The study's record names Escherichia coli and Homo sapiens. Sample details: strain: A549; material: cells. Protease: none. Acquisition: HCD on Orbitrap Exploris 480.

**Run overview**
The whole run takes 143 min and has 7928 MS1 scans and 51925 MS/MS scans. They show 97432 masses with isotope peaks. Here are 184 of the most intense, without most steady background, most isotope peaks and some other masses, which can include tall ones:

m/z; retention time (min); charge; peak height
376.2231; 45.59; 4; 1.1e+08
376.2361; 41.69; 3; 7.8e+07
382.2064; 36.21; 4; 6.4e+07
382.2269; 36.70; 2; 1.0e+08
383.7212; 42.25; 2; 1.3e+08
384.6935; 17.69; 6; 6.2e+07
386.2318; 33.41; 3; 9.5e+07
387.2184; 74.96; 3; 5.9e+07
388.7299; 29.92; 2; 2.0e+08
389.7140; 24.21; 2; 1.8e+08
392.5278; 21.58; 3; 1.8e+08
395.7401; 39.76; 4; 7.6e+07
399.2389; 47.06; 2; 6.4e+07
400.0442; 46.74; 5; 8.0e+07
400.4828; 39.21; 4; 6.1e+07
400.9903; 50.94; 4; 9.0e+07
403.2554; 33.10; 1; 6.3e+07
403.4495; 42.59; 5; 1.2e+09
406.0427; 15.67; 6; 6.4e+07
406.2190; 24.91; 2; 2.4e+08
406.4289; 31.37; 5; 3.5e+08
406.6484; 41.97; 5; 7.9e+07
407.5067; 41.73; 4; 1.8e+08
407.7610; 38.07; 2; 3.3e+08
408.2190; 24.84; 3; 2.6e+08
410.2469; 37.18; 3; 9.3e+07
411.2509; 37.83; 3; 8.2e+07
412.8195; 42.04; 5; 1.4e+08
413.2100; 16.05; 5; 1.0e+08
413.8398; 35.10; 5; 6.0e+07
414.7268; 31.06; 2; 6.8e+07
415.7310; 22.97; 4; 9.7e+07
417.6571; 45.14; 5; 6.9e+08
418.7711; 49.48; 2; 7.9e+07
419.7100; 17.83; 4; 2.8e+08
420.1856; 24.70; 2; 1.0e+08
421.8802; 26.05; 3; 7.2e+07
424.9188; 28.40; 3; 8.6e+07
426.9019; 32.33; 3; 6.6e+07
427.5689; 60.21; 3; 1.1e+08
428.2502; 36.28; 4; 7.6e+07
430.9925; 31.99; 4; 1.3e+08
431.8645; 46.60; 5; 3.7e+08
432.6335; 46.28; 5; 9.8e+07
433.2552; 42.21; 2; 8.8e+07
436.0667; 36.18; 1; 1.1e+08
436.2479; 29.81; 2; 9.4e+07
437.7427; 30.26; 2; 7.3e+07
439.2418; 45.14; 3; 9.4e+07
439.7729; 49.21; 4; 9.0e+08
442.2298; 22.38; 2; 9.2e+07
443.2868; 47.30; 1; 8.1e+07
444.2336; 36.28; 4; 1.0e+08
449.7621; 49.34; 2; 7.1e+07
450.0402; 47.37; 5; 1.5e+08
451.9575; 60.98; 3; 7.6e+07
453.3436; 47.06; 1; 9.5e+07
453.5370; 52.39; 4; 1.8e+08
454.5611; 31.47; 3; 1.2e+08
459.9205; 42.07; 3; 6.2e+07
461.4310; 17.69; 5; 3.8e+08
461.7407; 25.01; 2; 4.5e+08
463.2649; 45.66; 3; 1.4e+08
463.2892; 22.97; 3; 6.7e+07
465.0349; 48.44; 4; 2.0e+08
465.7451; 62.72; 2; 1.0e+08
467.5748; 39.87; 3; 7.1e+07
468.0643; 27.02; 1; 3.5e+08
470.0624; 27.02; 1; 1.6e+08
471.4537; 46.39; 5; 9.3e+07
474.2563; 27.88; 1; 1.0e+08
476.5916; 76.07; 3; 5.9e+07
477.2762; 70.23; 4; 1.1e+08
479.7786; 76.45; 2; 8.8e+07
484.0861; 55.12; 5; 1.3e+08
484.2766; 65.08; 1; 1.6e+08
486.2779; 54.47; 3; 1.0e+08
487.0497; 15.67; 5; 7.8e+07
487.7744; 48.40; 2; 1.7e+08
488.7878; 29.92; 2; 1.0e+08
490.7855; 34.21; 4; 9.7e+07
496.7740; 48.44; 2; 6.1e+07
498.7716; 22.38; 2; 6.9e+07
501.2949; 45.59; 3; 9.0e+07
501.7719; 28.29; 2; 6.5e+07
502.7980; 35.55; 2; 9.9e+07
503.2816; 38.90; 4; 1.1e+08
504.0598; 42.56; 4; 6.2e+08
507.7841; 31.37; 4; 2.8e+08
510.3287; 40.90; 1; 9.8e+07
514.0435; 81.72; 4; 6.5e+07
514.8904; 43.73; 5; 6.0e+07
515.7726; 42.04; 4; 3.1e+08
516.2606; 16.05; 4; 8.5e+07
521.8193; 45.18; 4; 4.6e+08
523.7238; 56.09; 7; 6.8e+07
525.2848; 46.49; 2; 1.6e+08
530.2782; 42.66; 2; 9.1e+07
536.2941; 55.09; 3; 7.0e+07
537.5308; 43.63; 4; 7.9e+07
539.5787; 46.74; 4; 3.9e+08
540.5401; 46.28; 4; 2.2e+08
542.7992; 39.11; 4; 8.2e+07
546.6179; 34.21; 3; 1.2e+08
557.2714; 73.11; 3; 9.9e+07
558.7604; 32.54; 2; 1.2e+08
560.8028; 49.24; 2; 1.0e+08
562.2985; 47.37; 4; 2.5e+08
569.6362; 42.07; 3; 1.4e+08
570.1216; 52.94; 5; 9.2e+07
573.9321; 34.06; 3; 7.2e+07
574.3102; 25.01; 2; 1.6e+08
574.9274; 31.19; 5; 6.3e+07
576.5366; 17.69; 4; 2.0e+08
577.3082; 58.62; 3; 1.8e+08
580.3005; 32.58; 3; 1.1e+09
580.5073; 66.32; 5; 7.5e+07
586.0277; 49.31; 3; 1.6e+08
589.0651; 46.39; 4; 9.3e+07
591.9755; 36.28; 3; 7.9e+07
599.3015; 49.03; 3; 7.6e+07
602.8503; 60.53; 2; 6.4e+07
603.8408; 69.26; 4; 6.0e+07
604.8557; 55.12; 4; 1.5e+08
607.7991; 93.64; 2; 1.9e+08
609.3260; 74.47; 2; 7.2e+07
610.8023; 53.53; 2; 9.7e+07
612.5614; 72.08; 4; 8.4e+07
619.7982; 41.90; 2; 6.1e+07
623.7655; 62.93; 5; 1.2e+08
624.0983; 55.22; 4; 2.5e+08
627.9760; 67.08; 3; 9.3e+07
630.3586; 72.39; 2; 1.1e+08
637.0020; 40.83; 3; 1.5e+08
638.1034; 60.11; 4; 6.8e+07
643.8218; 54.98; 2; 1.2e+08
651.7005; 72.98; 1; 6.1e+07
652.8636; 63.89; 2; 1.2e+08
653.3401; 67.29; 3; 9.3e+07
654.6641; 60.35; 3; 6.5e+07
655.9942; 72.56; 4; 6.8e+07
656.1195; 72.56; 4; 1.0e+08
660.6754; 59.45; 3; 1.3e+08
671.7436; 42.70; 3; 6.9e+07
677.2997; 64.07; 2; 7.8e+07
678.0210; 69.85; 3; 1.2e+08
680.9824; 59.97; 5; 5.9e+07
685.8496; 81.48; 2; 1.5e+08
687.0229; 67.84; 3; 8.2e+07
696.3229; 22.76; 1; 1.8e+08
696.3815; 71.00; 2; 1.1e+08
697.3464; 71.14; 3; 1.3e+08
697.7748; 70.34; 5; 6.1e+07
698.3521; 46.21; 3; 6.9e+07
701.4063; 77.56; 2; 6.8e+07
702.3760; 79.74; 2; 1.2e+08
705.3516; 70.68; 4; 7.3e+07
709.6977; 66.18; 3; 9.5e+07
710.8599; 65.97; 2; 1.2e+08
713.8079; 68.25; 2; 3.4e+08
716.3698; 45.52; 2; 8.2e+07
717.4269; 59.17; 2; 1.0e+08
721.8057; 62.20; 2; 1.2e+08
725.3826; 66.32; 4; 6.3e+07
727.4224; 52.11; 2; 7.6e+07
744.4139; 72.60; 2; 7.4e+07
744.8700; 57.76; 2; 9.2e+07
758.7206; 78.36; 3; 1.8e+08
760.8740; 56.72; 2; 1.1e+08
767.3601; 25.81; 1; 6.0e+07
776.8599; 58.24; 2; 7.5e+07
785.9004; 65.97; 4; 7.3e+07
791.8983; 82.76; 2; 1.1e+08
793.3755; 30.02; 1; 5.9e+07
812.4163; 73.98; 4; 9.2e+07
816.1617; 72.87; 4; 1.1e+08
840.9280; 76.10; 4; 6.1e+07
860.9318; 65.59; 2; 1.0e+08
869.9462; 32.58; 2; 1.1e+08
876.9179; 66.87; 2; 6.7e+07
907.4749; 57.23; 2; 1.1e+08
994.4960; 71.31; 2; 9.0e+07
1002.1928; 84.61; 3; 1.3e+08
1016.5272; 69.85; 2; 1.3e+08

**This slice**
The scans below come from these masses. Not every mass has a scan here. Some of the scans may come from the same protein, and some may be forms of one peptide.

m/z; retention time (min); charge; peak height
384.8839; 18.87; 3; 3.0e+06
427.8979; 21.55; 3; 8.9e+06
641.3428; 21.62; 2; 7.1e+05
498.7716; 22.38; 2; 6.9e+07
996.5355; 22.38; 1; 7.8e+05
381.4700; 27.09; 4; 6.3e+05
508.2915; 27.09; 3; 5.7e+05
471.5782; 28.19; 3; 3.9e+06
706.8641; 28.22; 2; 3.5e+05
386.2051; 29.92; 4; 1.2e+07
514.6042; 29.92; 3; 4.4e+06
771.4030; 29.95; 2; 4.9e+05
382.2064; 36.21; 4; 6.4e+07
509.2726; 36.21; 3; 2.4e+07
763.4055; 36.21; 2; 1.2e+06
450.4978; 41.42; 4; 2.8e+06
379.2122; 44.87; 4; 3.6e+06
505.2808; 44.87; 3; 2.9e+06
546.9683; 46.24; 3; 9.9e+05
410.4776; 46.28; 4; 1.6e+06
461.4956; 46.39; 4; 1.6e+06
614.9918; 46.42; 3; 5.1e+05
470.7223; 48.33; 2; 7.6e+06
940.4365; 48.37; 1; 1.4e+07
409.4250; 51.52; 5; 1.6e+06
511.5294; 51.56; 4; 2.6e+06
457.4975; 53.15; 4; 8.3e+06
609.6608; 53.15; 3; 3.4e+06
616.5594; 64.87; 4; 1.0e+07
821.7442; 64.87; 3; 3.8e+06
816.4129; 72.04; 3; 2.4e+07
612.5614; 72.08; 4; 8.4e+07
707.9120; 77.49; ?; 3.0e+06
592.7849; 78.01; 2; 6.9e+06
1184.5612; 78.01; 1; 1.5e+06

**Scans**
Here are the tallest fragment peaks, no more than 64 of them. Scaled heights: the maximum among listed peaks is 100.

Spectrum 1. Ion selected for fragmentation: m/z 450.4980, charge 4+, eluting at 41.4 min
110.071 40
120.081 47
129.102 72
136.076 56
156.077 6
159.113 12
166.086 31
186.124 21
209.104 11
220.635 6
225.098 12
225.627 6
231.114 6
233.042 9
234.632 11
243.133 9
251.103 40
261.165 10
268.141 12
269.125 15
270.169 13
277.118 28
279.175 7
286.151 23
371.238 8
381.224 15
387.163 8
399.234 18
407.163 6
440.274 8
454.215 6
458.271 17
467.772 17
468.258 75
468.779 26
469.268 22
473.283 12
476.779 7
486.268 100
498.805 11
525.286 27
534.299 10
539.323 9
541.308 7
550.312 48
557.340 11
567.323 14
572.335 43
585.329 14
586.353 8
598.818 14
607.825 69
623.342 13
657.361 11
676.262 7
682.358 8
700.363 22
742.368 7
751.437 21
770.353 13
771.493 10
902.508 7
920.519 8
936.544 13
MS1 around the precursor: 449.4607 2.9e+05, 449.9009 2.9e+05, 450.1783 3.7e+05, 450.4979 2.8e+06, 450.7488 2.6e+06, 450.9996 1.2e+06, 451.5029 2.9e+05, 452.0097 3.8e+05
ID: ERLSVDYGKKSKLEF (firm, 99%)
Source protein: Tubulin alpha-1B chain (TUBA1B, P68363) (or a close relative)
Fragment ions: imm(F) (120.081) | imm(Y) (136.076) | y1+ (166.086) | internal GK (186.124) | b4-H2O++ (234.632) | internal LE (243.133) | b2-H2O+ (268.141) | b2-NH3+ (269.125) | y2-H2O+ (277.118) | b2+ (286.151) | a3+ (371.238) | b3-H2O+ (381.224) | b3+ (399.234) | y7++ (440.274) | a4+ (458.271) | b4-H2O+ (468.258) | y8++ (468.779) | b4+ (486.268) | y9-H2O++ (541.308) | y9++ (550.312) | a5+ (557.340) | b5-H2O+ (567.323) | b5+ (585.329) | y10-H2O++ (598.818) | y10++ (607.825) | y5+ (623.342) | y11++ (657.361) | b6-H2O+ (682.358) | b6+ (700.363) | y6+ (751.437) | y8+ (936.544)

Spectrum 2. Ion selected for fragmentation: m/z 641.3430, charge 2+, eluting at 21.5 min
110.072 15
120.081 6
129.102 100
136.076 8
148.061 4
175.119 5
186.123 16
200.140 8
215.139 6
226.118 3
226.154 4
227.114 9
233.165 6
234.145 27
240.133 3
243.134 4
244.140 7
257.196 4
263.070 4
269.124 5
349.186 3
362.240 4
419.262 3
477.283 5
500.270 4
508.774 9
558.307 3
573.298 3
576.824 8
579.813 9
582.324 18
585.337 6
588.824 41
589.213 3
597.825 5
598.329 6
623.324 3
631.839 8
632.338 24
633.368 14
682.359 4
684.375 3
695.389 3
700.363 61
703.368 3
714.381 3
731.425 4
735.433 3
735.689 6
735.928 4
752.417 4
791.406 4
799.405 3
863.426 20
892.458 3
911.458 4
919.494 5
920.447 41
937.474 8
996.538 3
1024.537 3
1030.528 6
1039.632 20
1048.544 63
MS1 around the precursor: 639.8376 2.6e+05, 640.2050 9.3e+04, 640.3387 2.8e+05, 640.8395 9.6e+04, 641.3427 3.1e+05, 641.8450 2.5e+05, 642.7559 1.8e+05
Against scan 1, the neutral mass is about 517.29 Da lighter. The peaks in common include that scan's b5+ and b6+. Moved by the same mass: scan 1's y6+ to 234.145 (y2+ here), y8+ to 419.262 (y4+ here).
ID: ERLSVDYGKKS (firm, 99%)
Source protein: Tubulin alpha-1B chain (TUBA1B, P68363) (or a close relative)
Fragment ions: imm(Y) (136.076) | internal GK (186.123) | y2+ (234.145) | internal KK (257.196) | b2-NH3+ (269.124) | internal YGK (349.186) | y3+ (362.240) | y4+ (419.262) | internal YGKK (477.283) | y10++ (576.824) | b10-H2O++ (579.813) | y5+ (582.324) | b5+ (585.337) | b10++ (588.824) | prec-H2O++ (632.338) | b6-H2O+ (682.359) | b6+ (700.363) | b7+ (863.426) | a8+ (892.458) | b8+ (920.447) | y9+ (996.538) | b9-H2O+ (1030.528) | b9+ (1048.544)

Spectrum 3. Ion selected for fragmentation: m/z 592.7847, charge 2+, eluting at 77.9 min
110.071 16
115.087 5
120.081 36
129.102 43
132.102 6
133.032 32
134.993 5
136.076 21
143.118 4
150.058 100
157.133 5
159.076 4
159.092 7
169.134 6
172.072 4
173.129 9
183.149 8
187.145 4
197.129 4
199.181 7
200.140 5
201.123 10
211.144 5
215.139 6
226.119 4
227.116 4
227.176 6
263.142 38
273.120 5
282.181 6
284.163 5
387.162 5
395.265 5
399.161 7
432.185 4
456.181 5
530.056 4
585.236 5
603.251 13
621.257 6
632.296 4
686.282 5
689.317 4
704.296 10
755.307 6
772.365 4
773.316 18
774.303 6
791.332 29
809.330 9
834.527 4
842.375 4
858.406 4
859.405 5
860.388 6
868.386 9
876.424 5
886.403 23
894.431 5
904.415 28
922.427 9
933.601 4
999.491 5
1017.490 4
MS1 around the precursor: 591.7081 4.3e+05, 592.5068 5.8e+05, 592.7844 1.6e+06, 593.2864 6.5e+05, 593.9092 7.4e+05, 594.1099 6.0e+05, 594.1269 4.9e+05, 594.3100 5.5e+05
ID: GGGTGSGFTSLLM (firm, 99%)
Source protein: Tubulin alpha-1B chain (TUBA1B, P68363) (or a close relative)
Fragment ions: imm(F) (120.081) | y1+ (150.058) | internal GT (159.076) | b3+ (172.072) | internal SL-CO (173.129) | internal LL-CO (199.181) | internal SL (201.123) | internal LL (227.176) | y2+ (263.142) | b4+ (273.120) | b6-H2O+ (399.161) | b7-H2O+ (456.181) | b8-H2O+ (603.251) | b8+ (621.257) | b9-H2O+ (704.296) | b10-H2O+ (791.332) | y9-H2O+ (894.431) | b11-H2O+ (904.415) | b11+ (922.427)

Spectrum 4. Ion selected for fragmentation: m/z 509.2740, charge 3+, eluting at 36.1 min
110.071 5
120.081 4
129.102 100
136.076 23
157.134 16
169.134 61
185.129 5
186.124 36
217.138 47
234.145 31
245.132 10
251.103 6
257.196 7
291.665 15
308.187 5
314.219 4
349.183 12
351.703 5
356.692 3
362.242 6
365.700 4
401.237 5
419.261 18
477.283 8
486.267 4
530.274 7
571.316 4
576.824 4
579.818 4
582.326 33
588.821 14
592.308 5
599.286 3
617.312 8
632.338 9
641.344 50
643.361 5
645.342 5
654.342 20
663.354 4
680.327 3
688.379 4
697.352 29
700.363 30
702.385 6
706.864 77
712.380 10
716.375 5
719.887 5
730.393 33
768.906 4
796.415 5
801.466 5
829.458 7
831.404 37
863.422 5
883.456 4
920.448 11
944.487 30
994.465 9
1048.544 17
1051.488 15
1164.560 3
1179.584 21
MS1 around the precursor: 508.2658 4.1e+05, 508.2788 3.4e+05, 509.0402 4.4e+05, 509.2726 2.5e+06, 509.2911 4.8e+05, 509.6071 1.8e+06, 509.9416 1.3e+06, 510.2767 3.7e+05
Relative to scan 2, the neutral mass is about 244.13 Da heavier. Shared peaks include scan 2's y2+, y3+, y4+, y5+ and y10++. Moved by the same mass: scan 2's b5+ to 829.458 (b7+ here), b6+ to 944.487 (b8+ here), b8+ to 1164.560 (b10+ here).
ID: LMERLSVDYGKKS (firm, 99%)
Source protein: Tubulin alpha-1B chain (TUBA1B, P68363) (or a close relative)
Fragment ions: imm(Y) (136.076) | internal GK (186.124) | a2+ (217.138) | y2+ (234.145) | b2+ (245.132) | internal KK (257.196) | y5++ (291.665) | internal GKK (314.219) | y6++ (349.183) | b6-H2O++ (356.692) | y3+ (362.242) | b6++ (365.700) | y4+ (419.261) | internal YGKK (477.283) | internal ERLS (486.267) | b4+ (530.274) | y10++ (576.824) | y5+ (582.326) | y11-H2O++ (632.338) | y11++ (641.344) | b5+ (643.361) | y6-NH3+ (680.327) | y6+ (697.352) | y12++ (706.864) | b6-H2O+ (712.380) | b6+ (730.393) | y7+ (796.415) | a7+ (801.466) | b7+ (829.458) | y8+ (883.456) | b8+ (944.487) | b10+ (1164.560)

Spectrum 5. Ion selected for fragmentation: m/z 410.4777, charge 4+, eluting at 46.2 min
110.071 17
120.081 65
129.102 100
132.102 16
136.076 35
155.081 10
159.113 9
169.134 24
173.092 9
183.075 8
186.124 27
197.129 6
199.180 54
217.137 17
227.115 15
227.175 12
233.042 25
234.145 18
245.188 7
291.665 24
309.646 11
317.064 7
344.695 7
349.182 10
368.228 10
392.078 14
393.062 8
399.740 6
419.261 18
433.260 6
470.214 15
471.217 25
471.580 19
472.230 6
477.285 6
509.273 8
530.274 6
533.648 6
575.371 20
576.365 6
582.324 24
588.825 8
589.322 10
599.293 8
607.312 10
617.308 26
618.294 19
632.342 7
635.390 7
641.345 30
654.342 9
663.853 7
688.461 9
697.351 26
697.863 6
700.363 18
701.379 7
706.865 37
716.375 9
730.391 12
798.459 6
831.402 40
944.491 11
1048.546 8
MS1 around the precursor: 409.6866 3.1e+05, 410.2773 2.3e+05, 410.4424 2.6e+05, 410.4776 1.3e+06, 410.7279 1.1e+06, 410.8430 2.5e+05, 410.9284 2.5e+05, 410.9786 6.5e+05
Against scan 4, this peptide measures about 113.08 Da heavier. Recurring here: scan 4's y2+, y4+, y5+, y5++, y6+, y6++, y11++ and y12++.
ID: LLMERLSVDYGKKS (firm, 99%)
Source protein: Tubulin alpha-1B chain (TUBA1B, P68363) (or a close relative)
Fragment ions: imm(Y) (136.076) | a2+ (199.180) | b2+ (227.175) | y2+ (234.145) | y5++ (291.665) | y6++ (349.182) | y4+ (419.261) | y12+++ (471.580) | internal YGKK (477.285) | y13+++ (509.273) | internal LMER (530.274) | y5+ (582.324) | y11-H2O++ (632.342) | y11++ (641.345) | y6+ (697.351) | y12-H2O++ (697.863) | y12++ (706.865)

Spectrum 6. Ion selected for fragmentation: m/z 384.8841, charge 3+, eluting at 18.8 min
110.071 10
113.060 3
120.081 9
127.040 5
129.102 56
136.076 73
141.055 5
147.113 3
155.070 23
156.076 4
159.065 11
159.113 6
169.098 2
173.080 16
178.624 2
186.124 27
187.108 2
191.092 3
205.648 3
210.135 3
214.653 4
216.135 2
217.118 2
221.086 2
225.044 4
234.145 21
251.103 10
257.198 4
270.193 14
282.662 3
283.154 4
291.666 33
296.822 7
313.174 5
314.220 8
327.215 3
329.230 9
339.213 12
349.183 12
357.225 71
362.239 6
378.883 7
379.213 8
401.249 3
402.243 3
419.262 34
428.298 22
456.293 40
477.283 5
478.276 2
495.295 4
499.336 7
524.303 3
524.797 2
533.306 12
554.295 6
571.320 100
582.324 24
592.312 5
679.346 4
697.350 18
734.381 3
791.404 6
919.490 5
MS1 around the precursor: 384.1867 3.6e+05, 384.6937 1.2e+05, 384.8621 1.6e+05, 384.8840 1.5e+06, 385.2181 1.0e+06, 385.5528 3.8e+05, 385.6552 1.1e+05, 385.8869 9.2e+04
Relative to scan 2, the neutral mass is about 129.04 Da lighter. Shared peaks include that scan's y2+, y3+, y4+ and y5+. Shifted by that mass: that scan's b5+ to 456.293 (b4+ here), b6+ to 571.320 (b5+ here), b7+ to 734.381 (b6+ here), b8+ to 791.404 (b7+ here), b9+ to 919.490 (b8+ here).
ID: RLSVDYGKKS (firm, 99%)
Source protein: Tubulin alpha-1B chain (TUBA1B, P68363) (or a close relative)
Fragment ions: imm(Y) (136.076) | internal SV-CO (159.113) | internal SV-H2O (169.098) | internal GK (186.124) | internal SV (187.108) | y4++ (210.135) | y2-H2O+ (216.135) | y2-NH3+ (217.118) | y2+ (234.145) | internal KK (257.198) | b2+ (270.193) | y5-H2O++ (282.662) | y5-NH3++ (283.154) | y5++ (291.666) | internal GKK (314.220) | a3+ (329.230) | b3-H2O+ (339.213) | y6++ (349.183) | b3+ (357.225) | y3+ (362.239) | prec-H2O+++ (378.883) | prec-NH3+++ (379.213) | y4-H2O+ (401.249) | y4+ (419.262) | a4+ (428.298) | b4+ (456.293) | internal YGKK (477.283) | b9++ (524.303) | b5-NH3+ (554.295) | b5+ (571.320) | y5+ (582.324) | y6-H2O+ (679.346) | y6+ (697.350) | b6+ (734.381) | b7+ (791.404) | b8+ (919.490)

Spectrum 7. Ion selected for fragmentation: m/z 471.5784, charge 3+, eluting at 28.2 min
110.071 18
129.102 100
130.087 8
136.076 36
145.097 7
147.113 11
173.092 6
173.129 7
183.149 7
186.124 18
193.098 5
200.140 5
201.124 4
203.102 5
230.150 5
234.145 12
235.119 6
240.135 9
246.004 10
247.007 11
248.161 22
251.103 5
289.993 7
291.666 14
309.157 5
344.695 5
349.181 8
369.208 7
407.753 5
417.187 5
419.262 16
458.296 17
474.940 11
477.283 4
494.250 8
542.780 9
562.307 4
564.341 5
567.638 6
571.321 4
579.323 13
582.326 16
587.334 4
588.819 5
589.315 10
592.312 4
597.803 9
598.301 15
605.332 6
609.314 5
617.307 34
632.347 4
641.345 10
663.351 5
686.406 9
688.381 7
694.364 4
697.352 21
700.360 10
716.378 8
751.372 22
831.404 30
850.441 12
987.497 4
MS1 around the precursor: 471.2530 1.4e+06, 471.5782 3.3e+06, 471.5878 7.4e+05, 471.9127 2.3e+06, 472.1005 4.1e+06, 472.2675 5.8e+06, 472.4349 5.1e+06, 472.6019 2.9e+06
Against scan 4, this peptide measures about 113.09 Da lighter. The peaks in common include that scan's y2+, y4+, y5+, y5++, y6+, y6++ and y11++. Shifted by that mass, divided by the ion's charge: scan 4's b4+ to 417.187 (b3+ here), b6+ to 617.307 (b5+ here), b6++ to 309.157 (b5++ here), b7+ to 716.378 (b6+ here), b8+ to 831.404 (b7+ here).
ID: MERLSVDYGKKS (firm, 99%)
Source protein: Tubulin alpha-1B chain (TUBA1B, P68363) (or a close relative)
Fragment ions: imm(Y) (136.076) | y2+ (234.145) | y5++ (291.666) | b5++ (309.157) | y6++ (349.181) | b3+ (417.187) | y4+ (419.262) | internal YGKK (477.283) | y5+ (582.326) | a5+ (589.315) | b5+ (617.307) | y11++ (641.345) | a6+ (688.381) | y6+ (697.352) | b6+ (716.378) | b7+ (831.404)
Another precursor seems to contribute: AKQPHVGDYRQL (3+, m/z 471.25): b2+ (200.140) | b5+ (562.307) | y4+ (579.323) | y6+ (751.372) | y7+ (850.441) | y8+ (987.497)

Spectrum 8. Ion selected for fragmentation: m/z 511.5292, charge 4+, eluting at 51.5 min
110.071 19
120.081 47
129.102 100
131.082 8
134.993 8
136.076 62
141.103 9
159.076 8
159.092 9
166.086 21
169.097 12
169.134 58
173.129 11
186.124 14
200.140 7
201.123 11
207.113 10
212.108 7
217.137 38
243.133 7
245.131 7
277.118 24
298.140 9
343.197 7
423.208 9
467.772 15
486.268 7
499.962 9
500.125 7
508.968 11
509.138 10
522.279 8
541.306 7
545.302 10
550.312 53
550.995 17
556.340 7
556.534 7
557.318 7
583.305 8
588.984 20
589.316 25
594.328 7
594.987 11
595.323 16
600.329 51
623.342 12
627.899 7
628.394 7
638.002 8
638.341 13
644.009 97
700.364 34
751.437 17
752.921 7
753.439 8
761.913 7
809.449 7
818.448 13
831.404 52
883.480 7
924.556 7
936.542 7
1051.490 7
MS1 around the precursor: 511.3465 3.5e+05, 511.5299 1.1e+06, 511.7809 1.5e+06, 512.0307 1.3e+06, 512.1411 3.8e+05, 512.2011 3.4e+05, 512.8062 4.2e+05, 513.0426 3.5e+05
Compared with scan 1, the neutral mass is about 244.12 Da heavier. Shared peaks include scan 1's y1+, y5+, y6+, y8+ and y9++.
ID: LMERLSVDYGKKSKLEF (firm, 99%)
Source protein: Tubulin alpha-1B chain (TUBA1B, P68363) (or a close relative)
Fragment ions: imm(F) (120.081) | imm(Y) (136.076) | y1+ (166.086) | internal LS-CO (173.129) | internal GK (186.124) | internal LS (201.123) | a2+ (217.137) | internal LE (243.133) | b2+ (245.131) | y2-H2O+ (277.118) | internal ERLS (486.268) | y9-H2O++ (541.306) | y9++ (550.312) | y14+++ (557.318) | y15+++ (600.329) | y5+ (623.342) | y16+++ (644.009) | y6+ (751.437) | b14-H2O++ (809.449) | b14++ (818.448) | y8+ (936.542)

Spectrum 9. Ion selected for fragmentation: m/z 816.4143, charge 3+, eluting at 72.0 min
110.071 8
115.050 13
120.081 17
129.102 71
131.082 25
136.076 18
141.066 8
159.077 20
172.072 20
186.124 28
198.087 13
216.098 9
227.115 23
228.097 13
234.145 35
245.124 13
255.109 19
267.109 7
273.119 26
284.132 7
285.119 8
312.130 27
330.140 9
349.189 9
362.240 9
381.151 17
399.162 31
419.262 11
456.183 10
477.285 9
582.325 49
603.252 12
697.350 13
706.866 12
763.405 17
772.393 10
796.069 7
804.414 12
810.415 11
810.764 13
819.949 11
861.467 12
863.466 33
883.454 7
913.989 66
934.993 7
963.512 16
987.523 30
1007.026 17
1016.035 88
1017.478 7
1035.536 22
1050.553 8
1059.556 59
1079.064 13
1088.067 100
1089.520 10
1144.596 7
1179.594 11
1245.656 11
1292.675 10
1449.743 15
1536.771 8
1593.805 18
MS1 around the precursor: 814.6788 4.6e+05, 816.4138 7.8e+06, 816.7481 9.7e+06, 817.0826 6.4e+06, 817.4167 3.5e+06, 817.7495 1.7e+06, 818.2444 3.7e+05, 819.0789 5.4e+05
Relative to scan 5, this peptide measures about 808.34 Da heavier. Shared peaks include scan 5's y2+, y4+, y5+, y6+ and y12++.
ID: GGGTGSGFTSLLMERLSVDYGKKS (firm, 99%)
Source protein: Tubulin alpha-1B chain (TUBA1B, P68363) (or a close relative)
Fragment ions: b2+ (115.050) | imm(F) (120.081) | internal GT-CO (131.082) | imm(Y) (136.076) | internal GT-H2O (141.066) | internal GT (159.077) | b3+ (172.072) | internal GK (186.124) | internal GGT-H2O (198.087) | internal GGT (216.098) | y2+ (234.145) | a4+ (245.124) | b4-H2O+ (255.109) | b4+ (273.119) | b5-H2O+ (312.130) | b5+ (330.140) | internal YGK (349.189) | y3+ (362.240) | b6-H2O+ (399.162) | y4+ (419.262) | b7-H2O+ (456.183) | internal YGKK (477.285) | y5+ (582.325) | b8-H2O+ (603.252) | y6+ (697.350) | y12++ (706.866) | y13++ (763.405) | prec-H2O+++ (810.415) | y14++ (819.949) | y15++ (863.466) | y8+ (883.454) | y16++ (913.989) | y17++ (987.523) | y18-H2O++ (1007.026) | y18++ (1016.035) | y19-H2O++ (1050.553) | y19++ (1059.556) | y20-H2O++ (1079.064) | y20++ (1088.067)

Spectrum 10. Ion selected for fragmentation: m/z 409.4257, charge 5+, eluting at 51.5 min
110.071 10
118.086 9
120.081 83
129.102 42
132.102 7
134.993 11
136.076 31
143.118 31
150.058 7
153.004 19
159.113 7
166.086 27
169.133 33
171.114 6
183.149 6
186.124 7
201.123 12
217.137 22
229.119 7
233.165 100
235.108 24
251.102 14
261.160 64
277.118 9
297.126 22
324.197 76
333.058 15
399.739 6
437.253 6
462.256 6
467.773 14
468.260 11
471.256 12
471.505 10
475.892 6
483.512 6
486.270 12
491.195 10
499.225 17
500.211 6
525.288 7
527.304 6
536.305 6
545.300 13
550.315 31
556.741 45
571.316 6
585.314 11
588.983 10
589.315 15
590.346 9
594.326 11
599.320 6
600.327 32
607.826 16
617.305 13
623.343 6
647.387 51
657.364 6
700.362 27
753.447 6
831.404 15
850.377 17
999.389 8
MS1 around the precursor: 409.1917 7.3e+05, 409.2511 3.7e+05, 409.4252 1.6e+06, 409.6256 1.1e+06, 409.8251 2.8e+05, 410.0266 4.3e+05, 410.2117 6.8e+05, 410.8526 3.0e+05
The same neutral mass as scan 8, in a different charge state and at about the same time. Shared peaks include that scan's y1+, y5+, y9++ and y15+++.
ID: LMERLSVDYGKKSKLEF (good, 90%)
Source protein: Tubulin alpha-1B chain (TUBA1B, P68363) (or a close relative)
Fragment ions: imm(F) (120.081) | imm(Y) (136.076) | y1+ (166.086) | a2+ (217.137) | y2-H2O+ (277.118) | internal ERLS (486.270) | y4+ (536.305) | y9++ (550.315) | y10-NH3++ (599.320) | y15+++ (600.327) | y10++ (607.826) | y5+ (623.343) | y11++ (657.364)

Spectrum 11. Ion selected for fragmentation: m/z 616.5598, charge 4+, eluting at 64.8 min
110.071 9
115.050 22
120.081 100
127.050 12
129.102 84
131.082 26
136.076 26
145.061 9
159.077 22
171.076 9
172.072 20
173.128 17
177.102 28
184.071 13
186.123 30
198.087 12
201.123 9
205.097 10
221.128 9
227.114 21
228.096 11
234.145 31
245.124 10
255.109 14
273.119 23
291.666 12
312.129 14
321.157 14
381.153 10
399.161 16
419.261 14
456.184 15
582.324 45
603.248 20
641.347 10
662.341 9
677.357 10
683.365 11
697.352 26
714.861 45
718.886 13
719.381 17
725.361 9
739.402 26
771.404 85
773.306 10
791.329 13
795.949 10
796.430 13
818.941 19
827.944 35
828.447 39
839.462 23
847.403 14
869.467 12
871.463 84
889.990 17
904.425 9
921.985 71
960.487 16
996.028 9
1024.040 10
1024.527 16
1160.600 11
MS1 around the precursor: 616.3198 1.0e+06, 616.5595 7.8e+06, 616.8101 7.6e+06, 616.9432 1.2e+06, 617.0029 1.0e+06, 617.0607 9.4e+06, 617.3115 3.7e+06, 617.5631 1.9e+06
Relative to scan 9, the neutral mass is about 15.99 Da heavier. The peaks in common include scan 9's b2+, b3+, b4+, y2+, y4+, y5+ and y6+. Shifted by that mass, divided by the ion's charge: that scan's y12++ to 714.861, y13++ to 771.404, y14++ to 827.944, y15++ to 871.463, y16++ to 921.985.
ID: GGGTGSGFTSLLM(+15.99)ERLSVDYGKKS (firm, 99%)
Source protein: Tubulin alpha-1B chain (TUBA1B, P68363) (or a close relative)
Fragment ions: b2+ (115.050) | imm(F) (120.081) | internal GS-H2O (127.050) | internal GT-CO (131.082) | imm(Y) (136.076) | internal GS (145.061) | internal GT (159.077) | b3+ (172.072) | internal SL-CO (173.128) | internal GF-CO (177.102) | internal GK (186.123) | internal SL (201.123) | internal GF (205.097) | y2+ (234.145) | a4+ (245.124) | b4-H2O+ (255.109) | b4+ (273.119) | y5++ (291.666) | b5-H2O+ (312.129) | b6-H2O+ (399.161) | y4+ (419.261) | b7-H2O+ (456.184) | y5+ (582.324) | b8-H2O+ (603.248) | y11++ (641.347) | y6+ (697.352) | y12++ (714.861) | y13-CH4SO++ (739.402) | y13++ (771.404) | b10-H2O+ (791.329) | y14-CH4SO++ (795.949) | y14-H2O++ (818.941) | y14++ (827.944) | y14++ iso1 (828.447) | y15-CH4SO++ (839.462) | y15++ (871.463) | y16-CH4SO++ (889.990) | y16++ (921.985)

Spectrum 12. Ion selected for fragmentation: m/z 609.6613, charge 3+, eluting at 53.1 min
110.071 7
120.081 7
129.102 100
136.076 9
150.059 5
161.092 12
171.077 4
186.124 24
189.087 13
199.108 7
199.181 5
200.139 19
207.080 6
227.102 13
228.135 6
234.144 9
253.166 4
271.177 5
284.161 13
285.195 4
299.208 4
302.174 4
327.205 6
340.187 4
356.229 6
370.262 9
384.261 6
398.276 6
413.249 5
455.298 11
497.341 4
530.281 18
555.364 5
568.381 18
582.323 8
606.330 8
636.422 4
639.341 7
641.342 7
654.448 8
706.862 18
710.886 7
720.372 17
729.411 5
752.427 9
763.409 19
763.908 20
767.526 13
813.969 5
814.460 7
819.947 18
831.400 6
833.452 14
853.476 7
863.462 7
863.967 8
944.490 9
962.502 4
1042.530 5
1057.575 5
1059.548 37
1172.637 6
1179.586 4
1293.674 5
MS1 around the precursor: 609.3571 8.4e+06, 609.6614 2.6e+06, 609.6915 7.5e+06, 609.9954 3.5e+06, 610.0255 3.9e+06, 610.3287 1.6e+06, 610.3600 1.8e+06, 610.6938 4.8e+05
Compared with scan 5, the neutral mass is about 188.08 Da heavier. Recurring here: that scan's y2+, y5+, y11++ and y12++.
ID: TSLLMERLSVDYGKKS (good, 90%)
Source protein: Tubulin alpha-1B chain (TUBA1B, P68363) (or a close relative)
Fragment ions: imm(Y) (136.076) | a2+ (161.092) | b2-H2O+ (171.077) | b2+ (189.087) | y2+ (234.144) | b3-H2O+ (284.161) | b3+ (302.174) | y5+ (582.323) | y11++ (641.342) | y12++ (706.862) | y13++ (763.409) | y13++ iso1 (763.908) | y14++ (819.947) | y15++ (863.462) | y15++ iso1 (863.967)
Another precursor seems to contribute: AKAVGKVIPELNGKLTGM (3+, m/z 609.36): y1+ (150.059) | b2+ (200.139) | y2+ (207.080) | b3+ (271.177) | b6+ (555.364) | y6+ (606.330) | y7+ (720.372) | y8+ (833.452) | y9+ (962.502) | y10+ (1059.548) | y11+ (1172.637)

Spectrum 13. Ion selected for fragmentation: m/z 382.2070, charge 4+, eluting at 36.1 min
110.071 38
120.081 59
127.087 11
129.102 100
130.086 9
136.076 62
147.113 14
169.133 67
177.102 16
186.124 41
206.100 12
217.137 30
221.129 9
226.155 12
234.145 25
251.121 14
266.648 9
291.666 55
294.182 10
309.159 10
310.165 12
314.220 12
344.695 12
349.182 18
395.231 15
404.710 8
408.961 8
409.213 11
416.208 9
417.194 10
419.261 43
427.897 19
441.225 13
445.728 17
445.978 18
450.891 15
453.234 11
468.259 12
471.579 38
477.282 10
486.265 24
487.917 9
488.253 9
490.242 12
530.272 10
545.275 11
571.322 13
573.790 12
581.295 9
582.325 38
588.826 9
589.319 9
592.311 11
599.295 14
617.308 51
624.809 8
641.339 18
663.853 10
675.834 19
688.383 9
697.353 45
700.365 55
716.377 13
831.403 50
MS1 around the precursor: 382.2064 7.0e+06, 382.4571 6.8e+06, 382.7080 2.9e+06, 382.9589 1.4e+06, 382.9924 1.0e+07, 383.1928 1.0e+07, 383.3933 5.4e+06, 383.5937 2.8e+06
Same neutral mass as scan 4, in a different charge state and at about the same time. Shared peaks include scan 4's b4+, y2+, y4+, y5+, y5++, y6+, y6++ and y11++.
ID: LMERLSVDYGKKS (good, 90%); or LMERSLVDYGKKS (speculative, 5%)
These differ by one swap of neighbours.
Source protein: Tubulin alpha-1B chain (TUBA1B, P68363) (or a close relative)
Fragment ions (top candidate): imm(Y) (136.076) | a2+ (217.137) | y2+ (234.145) | y5++ (291.666) | internal GKK (314.220) | y6++ (349.182) | internal MER (417.194) | y4+ (419.261) | y11+++ (427.897) | y12+++ (471.579) | internal YGKK (477.282) | internal ERLS (486.265) | b4+ (530.272) | b9-H2O++ (545.275) | b10-H2O++ (573.790) | y5+ (582.325) | y11++ (641.339) | y6+ (697.353)

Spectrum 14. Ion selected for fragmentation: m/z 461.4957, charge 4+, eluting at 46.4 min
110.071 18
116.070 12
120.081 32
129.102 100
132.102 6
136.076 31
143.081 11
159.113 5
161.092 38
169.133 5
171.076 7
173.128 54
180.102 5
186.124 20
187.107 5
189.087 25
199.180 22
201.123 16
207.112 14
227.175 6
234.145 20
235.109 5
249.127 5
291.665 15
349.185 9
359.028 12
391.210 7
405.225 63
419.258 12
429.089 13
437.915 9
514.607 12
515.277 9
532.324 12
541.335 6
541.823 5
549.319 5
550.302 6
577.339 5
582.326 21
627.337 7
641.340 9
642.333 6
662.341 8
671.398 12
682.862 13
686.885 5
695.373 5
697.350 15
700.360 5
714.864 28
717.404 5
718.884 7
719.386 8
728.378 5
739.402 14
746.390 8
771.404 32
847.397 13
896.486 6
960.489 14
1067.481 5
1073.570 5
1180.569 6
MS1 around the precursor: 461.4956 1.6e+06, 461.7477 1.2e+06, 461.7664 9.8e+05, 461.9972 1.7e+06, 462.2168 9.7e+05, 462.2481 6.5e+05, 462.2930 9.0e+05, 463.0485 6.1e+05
Compared with scan 12, the neutral mass is about 15.99 Da heavier. The peaks in common include that scan's b2+, y2+, y5+ and y11++. Shifted by that mass, divided by the ion's charge: scan 12's y12++ to 714.864, y13++ to 771.404.
ID: TSLLM(+15.99)ERLSVDYGKKS (firm, 99%)
Source protein: Tubulin alpha-1B chain (TUBA1B, P68363) (or a close relative)
Fragment ions: imm(Y) (136.076) | a2+ (161.092) | b2-H2O+ (171.076) | b2+ (189.087) | y2+ (234.145) | y5++ (291.665) | y6++ (349.185) | y4+ (419.258) | y13+++ (514.607) | b9-H2O++ (515.277) | y5+ (582.326) | b6-CH4SO+ (627.337) | y11++ (641.340) | y12-CH4SO++ (682.862) | y6+ (697.350) | y12++ (714.864) | y13-CH4SO++ (739.402) | y13++ (771.404)

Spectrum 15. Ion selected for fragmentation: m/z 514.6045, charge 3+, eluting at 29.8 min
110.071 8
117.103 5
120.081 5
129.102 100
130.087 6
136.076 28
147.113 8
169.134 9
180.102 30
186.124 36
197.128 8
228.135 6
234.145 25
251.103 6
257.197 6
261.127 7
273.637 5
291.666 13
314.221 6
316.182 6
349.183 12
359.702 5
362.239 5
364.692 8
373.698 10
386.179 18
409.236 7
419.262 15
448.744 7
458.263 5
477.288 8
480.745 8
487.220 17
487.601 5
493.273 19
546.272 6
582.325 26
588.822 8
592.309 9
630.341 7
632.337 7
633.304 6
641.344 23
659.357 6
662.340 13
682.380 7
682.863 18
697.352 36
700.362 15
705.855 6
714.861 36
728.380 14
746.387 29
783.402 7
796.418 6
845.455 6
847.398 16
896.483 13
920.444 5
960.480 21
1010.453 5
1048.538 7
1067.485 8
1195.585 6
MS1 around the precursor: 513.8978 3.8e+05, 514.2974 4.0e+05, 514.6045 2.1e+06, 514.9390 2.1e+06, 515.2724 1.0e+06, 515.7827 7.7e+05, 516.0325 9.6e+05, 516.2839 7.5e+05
Relative to scan 4, this peptide measures about 15.99 Da heavier. Shared peaks include scan 4's y3+, y4+, y5+, y5++, y6+, y6++, y7+ and y11++. Shifted by that mass, divided by the ion's charge: scan 4's b2+ to 261.127, b4+ to 546.272, b5+ to 659.357, b6+ to 746.387, b6++ to 373.698.
ID: LM(+15.99)ERLSVDYGKKS (firm, 99%)
Source protein: Tubulin alpha-1B chain (TUBA1B, P68363) (or a close relative)
Fragment ions: imm(Y) (136.076) | internal GK (186.124) | b2-CH4SO+ (197.128) | y2+ (234.145) | internal KK (257.197) | b2+ (261.127) | b4++ (273.637) | y5++ (291.666) | internal GKK (314.221) | y6++ (349.183) | y3+ (362.239) | b6-H2O++ (364.692) | b6++ (373.698) | y4+ (419.262) | b8++ (480.745) | prec-CH4SO+++ (493.273) | b4+ (546.272) | y5+ (582.325) | y11-H2O++ (632.337) | y11++ (641.344) | b5+ (659.357) | y12-CH4SO++ (682.863) | y6+ (697.352) | y12-H2O++ (705.855) | y12++ (714.861) | b6-H2O+ (728.380) | b6+ (746.387) | y7+ (796.418) | b7+ (845.455) | b8-CH4SO+ (896.483) | b8+ (960.480)

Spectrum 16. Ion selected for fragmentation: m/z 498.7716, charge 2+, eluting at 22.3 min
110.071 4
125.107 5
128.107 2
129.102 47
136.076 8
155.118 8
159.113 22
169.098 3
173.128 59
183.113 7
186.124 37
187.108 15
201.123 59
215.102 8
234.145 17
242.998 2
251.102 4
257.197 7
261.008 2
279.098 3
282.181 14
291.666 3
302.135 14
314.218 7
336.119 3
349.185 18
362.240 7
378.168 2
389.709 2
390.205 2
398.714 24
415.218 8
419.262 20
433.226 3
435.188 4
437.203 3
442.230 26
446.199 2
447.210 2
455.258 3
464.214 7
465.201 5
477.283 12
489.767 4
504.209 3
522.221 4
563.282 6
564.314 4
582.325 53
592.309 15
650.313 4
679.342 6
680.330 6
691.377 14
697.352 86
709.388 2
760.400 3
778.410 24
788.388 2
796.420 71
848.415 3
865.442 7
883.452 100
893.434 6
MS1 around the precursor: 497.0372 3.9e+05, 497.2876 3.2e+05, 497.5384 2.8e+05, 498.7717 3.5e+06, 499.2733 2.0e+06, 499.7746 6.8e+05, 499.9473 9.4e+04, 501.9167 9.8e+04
Against scan 6, the neutral mass is about 156.10 Da lighter. Shared peaks include that scan's y2+, y3+, y4+, y5+, y5++ and y6+. Shifted by that mass: that scan's b3+ to 201.123 (b2+ here), b5+ to 415.218 (b4+ here).
ID: LSVDYGKKS (firm, 99%)
Source protein: Tubulin alpha-1B chain (TUBA1B, P68363) (or a close relative)
Fragment ions: imm(Y) (136.076) | internal SV-CO (159.113) | internal SV-H2O (169.098) | a2+ (173.128) | b2-H2O+ (183.113) | internal GK (186.124) | internal SV (187.108) | b2+ (201.123) | internal VD (215.102) | y2+ (234.145) | internal DY-CO (251.102) | internal KK (257.197) | internal DY (279.098) | b3-H2O+ (282.181) | y5++ (291.666) | internal SVD (302.135) | internal GKK (314.218) | internal DYG (336.119) | internal YGK (349.185) | y3+ (362.240) | internal VDY (378.168) | y7-H2O++ (389.709) | y7++ (398.714) | b4+ (415.218) | y4+ (419.262) | y8-H2O++ (433.226) | internal VDYG (435.188) | y8++ (442.230) | internal DYGK (464.214) | internal SVDY (465.201) | internal YGKK (477.283) | prec-H2O++ (489.767) | y5-H2O+ (564.314) | y5+ (582.325) | y6-H2O+ (679.342) | y6-NH3+ (680.330) | y6+ (697.352) | y7-H2O+ (778.410) | y7+ (796.420) | y8-H2O+ (865.442) | y8+ (883.452)

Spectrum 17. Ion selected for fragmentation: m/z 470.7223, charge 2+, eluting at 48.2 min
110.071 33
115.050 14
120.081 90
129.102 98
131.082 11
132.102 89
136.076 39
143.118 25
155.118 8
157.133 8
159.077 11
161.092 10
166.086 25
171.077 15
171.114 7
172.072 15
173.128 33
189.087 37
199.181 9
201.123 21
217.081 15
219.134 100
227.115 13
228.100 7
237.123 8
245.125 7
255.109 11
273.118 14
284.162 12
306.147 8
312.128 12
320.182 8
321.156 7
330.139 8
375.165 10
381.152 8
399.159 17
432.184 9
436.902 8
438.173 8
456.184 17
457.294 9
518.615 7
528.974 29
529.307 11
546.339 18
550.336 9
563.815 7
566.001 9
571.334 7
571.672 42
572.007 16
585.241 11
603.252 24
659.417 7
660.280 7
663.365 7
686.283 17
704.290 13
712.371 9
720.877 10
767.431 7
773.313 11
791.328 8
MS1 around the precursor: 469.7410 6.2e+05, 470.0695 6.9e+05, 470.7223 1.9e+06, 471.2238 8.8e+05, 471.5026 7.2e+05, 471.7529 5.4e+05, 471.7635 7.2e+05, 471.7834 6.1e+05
Relative to scan 9, the neutral mass is about 1506.79 Da lighter. Recurring here: that scan's b2+, b3+, b4+ and b5+.
ID: GGGTGSGFTSL (firm, 99%)
Source protein: Tubulin alpha-1B chain (TUBA1B, P68363) (or a close relative)
Fragment ions: b2+ (115.050) | imm(F) (120.081) | y1+ (132.102) | b3+ (172.072) | y2-H2O+ (201.123) | y2+ (219.134) | a4+ (245.125) | b4-H2O+ (255.109) | b4+ (273.118) | internal GFT (306.147) | b5-H2O+ (312.128) | y3+ (320.182) | b5+ (330.139) | b6-H2O+ (399.159) | b7-H2O+ (456.184) | b8-H2O+ (603.252) | b10-H2O+ (791.328)

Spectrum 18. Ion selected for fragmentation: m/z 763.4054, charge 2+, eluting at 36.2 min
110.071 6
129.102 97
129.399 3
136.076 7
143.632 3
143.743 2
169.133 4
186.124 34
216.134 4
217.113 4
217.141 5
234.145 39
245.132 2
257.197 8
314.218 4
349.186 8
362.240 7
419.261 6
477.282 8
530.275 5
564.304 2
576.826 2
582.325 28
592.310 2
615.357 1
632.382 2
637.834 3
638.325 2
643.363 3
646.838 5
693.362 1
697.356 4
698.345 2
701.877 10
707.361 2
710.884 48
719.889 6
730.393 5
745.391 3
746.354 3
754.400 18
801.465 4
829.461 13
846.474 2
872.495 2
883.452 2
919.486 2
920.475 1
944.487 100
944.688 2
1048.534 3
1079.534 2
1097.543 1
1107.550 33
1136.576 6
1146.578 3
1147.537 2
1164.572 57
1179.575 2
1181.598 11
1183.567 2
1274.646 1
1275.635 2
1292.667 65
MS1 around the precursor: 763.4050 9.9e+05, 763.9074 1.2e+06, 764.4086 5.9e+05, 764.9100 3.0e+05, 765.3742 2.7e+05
The same neutral mass as scan 13, in a different charge state and at about the same time. Shared peaks include that scan's b4+, y2+, y4+, y5+ and y6+.
ID: LMERLSVDYGKKS (firm, 99%)
Source protein: Tubulin alpha-1B chain (TUBA1B, P68363) (or a close relative)
Fragment ions: imm(Y) (136.076) | internal GK (186.124) | y2-H2O+ (216.134) | y2+ (234.145) | b2+ (245.132) | internal KK (257.197) | internal GKK (314.218) | internal YGK (349.186) | y3+ (362.240) | y4+ (419.261) | internal YGKK (477.282) | b4+ (530.275) | y10++ (576.826) | y5+ (582.325) | b11-H2O++ (637.834) | b11-NH3++ (638.325) | b5+ (643.363) | b11++ (646.838) | y6+ (697.356) | y12-NH3++ (698.345) | b12-H2O++ (701.877) | b12++ (710.884) | b6+ (730.393) | prec-H2O++ (754.400) | a7+ (801.465) | b7+ (829.461) | y8+ (883.452) | b8+ (944.487) | b9+ (1107.550) | a10+ (1136.576) | b10-NH3+ (1147.537) | b10+ (1164.572) | b11-H2O+ (1274.646) | b11-NH3+ (1275.635) | b11+ (1292.667)

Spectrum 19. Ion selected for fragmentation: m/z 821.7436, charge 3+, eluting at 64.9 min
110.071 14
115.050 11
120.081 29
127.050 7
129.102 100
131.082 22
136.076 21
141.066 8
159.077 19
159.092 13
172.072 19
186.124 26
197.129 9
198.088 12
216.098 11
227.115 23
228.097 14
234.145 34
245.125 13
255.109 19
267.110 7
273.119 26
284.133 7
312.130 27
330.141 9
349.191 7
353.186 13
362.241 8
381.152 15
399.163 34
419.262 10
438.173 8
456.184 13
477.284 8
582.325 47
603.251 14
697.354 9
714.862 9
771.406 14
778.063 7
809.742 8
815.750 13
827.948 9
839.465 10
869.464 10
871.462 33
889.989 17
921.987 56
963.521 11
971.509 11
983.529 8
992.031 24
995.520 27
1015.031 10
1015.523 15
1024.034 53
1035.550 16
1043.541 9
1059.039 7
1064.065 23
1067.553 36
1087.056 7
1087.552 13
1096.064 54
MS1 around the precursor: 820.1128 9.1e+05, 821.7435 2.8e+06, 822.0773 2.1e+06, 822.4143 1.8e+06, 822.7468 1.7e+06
The same neutral mass as scan 11, at another charge and at about the same time. Recurring here: scan 11's y4+, y5+, y6+, y12++, y13++, y14++, y15++ and y16++.
ID: GGGTGSGFTSLLM(+15.99)ERLSVDYGKKS (firm, 99%)
Source protein: Tubulin alpha-1B chain (TUBA1B, P68363) (or a close relative)
Fragment ions: b2+ (115.050) | imm(F) (120.081) | internal GT-CO (131.082) | imm(Y) (136.076) | internal GT-H2O (141.066) | internal GT (159.077) | b3+ (172.072) | internal GK (186.124) | internal GGT-H2O (198.088) | internal GGT (216.098) | y2+ (234.145) | a4+ (245.125) | b4-H2O+ (255.109) | b4+ (273.119) | b5-H2O+ (312.130) | b5+ (330.141) | y3+ (362.241) | b6-H2O+ (399.163) | y4+ (419.262) | b7-H2O+ (456.184) | internal YGKK (477.284) | y5+ (582.325) | b8-H2O+ (603.251) | y6+ (697.354) | y12++ (714.862) | y13++ (771.406) | prec-H2O+++ (815.750) | y14++ (827.948) | y15-CH4SO++ (839.465) | y15++ (871.462) | y16-CH4SO++ (889.989) | y16++ (921.987) | y17-CH4SO++ (963.521) | y18-CH4SO++ (992.031) | y17++ (995.520) | y18-H2O++ (1015.031) | y18-NH3++ (1015.523) | y18++ (1024.034) | y19-CH4SO++ (1035.550) | y19-NH3++ (1059.039) | y20-CH4SO++ (1064.065) | y19++ (1067.553) | y20-H2O++ (1087.056) | y20-NH3++ (1087.552) | y20++ (1096.064)

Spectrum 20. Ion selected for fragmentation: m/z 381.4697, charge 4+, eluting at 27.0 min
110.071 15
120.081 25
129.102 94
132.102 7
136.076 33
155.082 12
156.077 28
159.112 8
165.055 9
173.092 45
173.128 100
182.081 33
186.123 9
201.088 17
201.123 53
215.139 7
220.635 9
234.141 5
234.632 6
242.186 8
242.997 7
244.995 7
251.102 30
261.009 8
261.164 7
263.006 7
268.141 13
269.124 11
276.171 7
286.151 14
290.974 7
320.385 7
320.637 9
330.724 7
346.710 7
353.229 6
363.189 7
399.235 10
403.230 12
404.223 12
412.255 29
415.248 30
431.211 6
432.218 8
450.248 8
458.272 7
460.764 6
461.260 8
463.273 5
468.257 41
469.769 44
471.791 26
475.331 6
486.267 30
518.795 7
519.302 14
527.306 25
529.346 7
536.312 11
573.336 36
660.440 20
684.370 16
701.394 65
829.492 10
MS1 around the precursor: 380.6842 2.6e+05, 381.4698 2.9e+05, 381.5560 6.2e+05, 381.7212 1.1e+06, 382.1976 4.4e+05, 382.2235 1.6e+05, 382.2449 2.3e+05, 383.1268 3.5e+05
Against scan 1, the neutral mass is about 276.11 Da lighter. Recurring here: scan 1's b2+, b3+ and b4+. Shifted by that mass, divided by the ion's charge: that scan's y8+ to 660.440 (y6+ here), y8++ to 330.724 (y6++ here), y9++ to 412.255 (y7++ here), y10++ to 469.769 (y8++ here), y11++ to 519.302 (y9++ here).
ID: ERLSVDYGKKSKL (firm, 99%)
Source protein: Tubulin alpha-1B chain (TUBA1B, P68363) (or a close relative)
Fragment ions: y1+ (132.102) | imm(Y) (136.076) | y4+++ (159.112) | b4-H2O++ (234.632) | y2-H2O+ (242.186) | b2-H2O+ (268.141) | b2-NH3+ (269.124) | b2+ (286.151) | y6++ (330.724) | b3+ (399.235) | y7++ (412.255) | b7++ (432.218) | a4+ (458.272) | y8-H2O++ (460.764) | y8-NH3++ (461.260) | b4-H2O+ (468.257) | y8++ (469.769) | b4+ (486.267) | y9++ (519.302) | y6+ (660.440)

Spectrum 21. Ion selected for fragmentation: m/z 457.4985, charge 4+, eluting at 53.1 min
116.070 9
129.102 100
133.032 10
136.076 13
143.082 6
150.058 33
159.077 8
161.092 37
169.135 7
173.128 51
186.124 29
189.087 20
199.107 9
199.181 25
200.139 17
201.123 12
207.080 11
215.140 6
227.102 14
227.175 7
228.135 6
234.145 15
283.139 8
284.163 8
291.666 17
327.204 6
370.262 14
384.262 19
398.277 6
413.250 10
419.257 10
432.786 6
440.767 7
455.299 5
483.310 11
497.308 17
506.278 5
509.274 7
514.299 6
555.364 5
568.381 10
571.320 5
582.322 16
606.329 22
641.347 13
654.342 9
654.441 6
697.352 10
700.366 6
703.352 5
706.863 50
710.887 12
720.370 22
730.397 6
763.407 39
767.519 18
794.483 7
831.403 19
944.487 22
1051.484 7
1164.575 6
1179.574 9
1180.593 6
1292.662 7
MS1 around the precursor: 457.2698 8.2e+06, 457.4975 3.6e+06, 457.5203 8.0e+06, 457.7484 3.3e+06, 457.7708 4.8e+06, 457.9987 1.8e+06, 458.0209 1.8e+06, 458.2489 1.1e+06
The same neutral mass as scan 12, at another charge and at about the same time. Recurring here: scan 12's b2+, y2+, y5+, y11++, y12++ and y13++.
ID: TSLLMERLSVDYGKKS (firm, 99%)
Source protein: Tubulin alpha-1B chain (TUBA1B, P68363) (or a close relative)
Fragment ions: imm(Y) (136.076) | a2+ (161.092) | b2+ (189.087) | y2+ (234.145) | b3-H2O+ (284.163) | y5++ (291.666) | y4+ (419.257) | y13+++ (509.274) | y5+ (582.322) | y11++ (641.347) | y6+ (697.352) | y12++ (706.863) | y13++ (763.407)

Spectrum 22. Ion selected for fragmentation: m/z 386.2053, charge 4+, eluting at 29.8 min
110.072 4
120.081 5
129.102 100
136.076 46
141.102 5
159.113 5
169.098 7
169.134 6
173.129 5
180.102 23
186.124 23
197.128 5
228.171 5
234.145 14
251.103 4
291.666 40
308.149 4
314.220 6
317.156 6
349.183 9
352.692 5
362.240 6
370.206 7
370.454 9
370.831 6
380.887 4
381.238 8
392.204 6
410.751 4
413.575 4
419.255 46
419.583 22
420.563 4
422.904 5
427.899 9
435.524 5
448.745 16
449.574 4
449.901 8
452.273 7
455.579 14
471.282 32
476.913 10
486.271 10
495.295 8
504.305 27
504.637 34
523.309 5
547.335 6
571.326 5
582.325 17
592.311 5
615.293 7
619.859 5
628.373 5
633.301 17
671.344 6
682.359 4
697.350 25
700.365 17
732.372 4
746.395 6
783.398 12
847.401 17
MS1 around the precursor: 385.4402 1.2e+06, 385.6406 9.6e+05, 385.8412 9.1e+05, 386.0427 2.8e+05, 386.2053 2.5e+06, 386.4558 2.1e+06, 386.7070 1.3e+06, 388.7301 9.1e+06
Same neutral mass as scan 15, in a different charge state and at about the same time. Recurring here: scan 15's b6+, y2+, y3+, y4+, y5+, y5++, y6+ and y6++.
ID: LM(+15.99)ERLSVDYGKKS (good, 95%)
Source protein: Tubulin alpha-1B chain (TUBA1B, P68363) (or a close relative)
Fragment ions: imm(Y) (136.076) | b2-CH4SO+ (197.128) | y2+ (234.145) | y5++ (291.666) | internal GKK (314.220) | y6++ (349.183) | y3+ (362.240) | prec-CH4SO++++ (370.206) | prec-CH4SO++++ iso1 (370.454) | y4+ (419.255) | y11+++ (427.899) | y12+++ (476.913) | internal ERLS (486.271) | y5+ (582.325) | y6+ (697.350) | b6+ (746.395)

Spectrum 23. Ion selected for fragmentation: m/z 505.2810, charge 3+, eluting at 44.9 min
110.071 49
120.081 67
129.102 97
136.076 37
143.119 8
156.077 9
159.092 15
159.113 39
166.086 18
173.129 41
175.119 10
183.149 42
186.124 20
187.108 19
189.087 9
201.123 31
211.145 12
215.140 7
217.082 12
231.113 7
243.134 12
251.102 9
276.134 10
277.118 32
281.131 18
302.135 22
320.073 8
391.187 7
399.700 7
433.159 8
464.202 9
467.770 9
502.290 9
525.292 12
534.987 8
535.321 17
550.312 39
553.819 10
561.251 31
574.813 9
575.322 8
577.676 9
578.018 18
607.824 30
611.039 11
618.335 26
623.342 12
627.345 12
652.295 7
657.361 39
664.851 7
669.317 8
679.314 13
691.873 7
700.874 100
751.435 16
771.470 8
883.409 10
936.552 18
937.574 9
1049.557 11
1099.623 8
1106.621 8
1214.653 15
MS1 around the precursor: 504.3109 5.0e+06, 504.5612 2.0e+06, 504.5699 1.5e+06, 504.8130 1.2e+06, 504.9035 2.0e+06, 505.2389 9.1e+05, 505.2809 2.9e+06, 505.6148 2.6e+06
Compared with scan 1, this peptide measures about 285.14 Da lighter. The peaks in common include that scan's y1+, y5+, y6+, y8+, y9++, y10++ and y11++. Moved by the same mass: scan 1's b4+ to 201.123 (b2+ here).
ID: LSVDYGKKSKLEF (firm, 99%)
Source protein: Tubulin alpha-1B chain (TUBA1B, P68363) (or a close relative)
Fragment ions: imm(F) (120.081) | imm(Y) (136.076) | internal SV-CO (159.113) | y1+ (166.086) | a2+ (173.129) | internal GK (186.124) | internal SV (187.108) | b2+ (201.123) | internal LE-CO (215.140) | internal LE (243.134) | y2-H2O+ (277.118) | internal SVD (302.135) | y9++ (550.312) | b10++ (553.819) | y10++ (607.824) | y5+ (623.342) | y11++ (657.361) | y12-H2O++ (691.873) | y12++ (700.874) | y6+ (751.435) | y8+ (936.552) | y9+ (1099.623) | b10+ (1106.621) | y10+ (1214.653)

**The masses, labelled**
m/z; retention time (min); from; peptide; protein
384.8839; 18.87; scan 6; RLSVDYGKKS; TUBA1B (or a close relative)
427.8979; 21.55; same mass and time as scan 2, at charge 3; ERLSVDYGKKS; TUBA1B (or a close relative)
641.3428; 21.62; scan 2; ERLSVDYGKKS; TUBA1B (or a close relative)
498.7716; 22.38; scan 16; LSVDYGKKS; TUBA1B (or a close relative)
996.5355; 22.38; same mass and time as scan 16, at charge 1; LSVDYGKKS; TUBA1B (or a close relative)
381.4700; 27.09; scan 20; ERLSVDYGKKSKL; TUBA1B (or a close relative)
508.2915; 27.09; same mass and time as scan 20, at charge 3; ERLSVDYGKKSKL; TUBA1B (or a close relative)
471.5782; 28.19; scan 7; MERLSVDYGKKS; TUBA1B (or a close relative)
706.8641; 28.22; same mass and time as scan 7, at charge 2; MERLSVDYGKKS; TUBA1B (or a close relative)
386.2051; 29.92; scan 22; LM(+15.99)ERLSVDYGKKS; TUBA1B (or a close relative)
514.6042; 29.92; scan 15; LM(+15.99)ERLSVDYGKKS; TUBA1B (or a close relative)
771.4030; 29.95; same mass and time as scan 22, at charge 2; LM(+15.99)ERLSVDYGKKS; TUBA1B (or a close relative)
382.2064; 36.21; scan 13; LMERLSVDYGKKS; TUBA1B (or a close relative)
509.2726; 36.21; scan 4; LMERLSVDYGKKS; TUBA1B (or a close relative)
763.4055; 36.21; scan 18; LMERLSVDYGKKS; TUBA1B (or a close relative)
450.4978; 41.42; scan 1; ERLSVDYGKKSKLEF; TUBA1B (or a close relative)
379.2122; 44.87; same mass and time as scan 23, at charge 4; LSVDYGKKSKLEF; TUBA1B (or a close relative)
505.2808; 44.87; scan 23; LSVDYGKKSKLEF; TUBA1B (or a close relative)
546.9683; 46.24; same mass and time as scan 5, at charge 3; LLMERLSVDYGKKS; TUBA1B (or a close relative)
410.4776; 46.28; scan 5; LLMERLSVDYGKKS; TUBA1B (or a close relative)
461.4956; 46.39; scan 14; TSLLM(+15.99)ERLSVDYGKKS; TUBA1B (or a close relative)
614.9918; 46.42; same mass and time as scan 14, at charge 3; TSLLM(+15.99)ERLSVDYGKKS; TUBA1B (or a close relative)
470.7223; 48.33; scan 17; GGGTGSGFTSL; TUBA1B (or a close relative)
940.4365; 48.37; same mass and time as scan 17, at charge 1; GGGTGSGFTSL; TUBA1B (or a close relative)
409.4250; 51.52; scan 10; LMERLSVDYGKKSKLEF; TUBA1B (or a close relative)
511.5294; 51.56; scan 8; LMERLSVDYGKKSKLEF; TUBA1B (or a close relative)
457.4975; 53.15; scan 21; TSLLMERLSVDYGKKS; TUBA1B (or a close relative)
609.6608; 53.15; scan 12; TSLLMERLSVDYGKKS; TUBA1B (or a close relative)
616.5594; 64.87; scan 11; GGGTGSGFTSLLM(+15.99)ERLSVDYGKKS; TUBA1B (or a close relative)
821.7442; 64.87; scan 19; GGGTGSGFTSLLM(+15.99)ERLSVDYGKKS; TUBA1B (or a close relative)
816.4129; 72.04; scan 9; GGGTGSGFTSLLMERLSVDYGKKS; TUBA1B (or a close relative)
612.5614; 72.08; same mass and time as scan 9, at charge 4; GGGTGSGFTSLLMERLSVDYGKKS; TUBA1B (or a close relative)
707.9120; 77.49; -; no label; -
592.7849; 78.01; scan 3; GGGTGSGFTSLLM; TUBA1B (or a close relative)
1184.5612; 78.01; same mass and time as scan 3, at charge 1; GGGTGSGFTSLLM; TUBA1B (or a close relative)

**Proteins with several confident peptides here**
- Scans 1, 2, 3, 4, 5, 6, 7, 8, 9, 10, 11, 12, 13, 14, 15, 16, 17, 18, 19, 20, 21, 22 and 23: 14 peptides of Tubulin alpha-1B chain (TUBA1B, P68363). These scans cover residues 142-169 of its 451 residues. Each could also come from a close relative.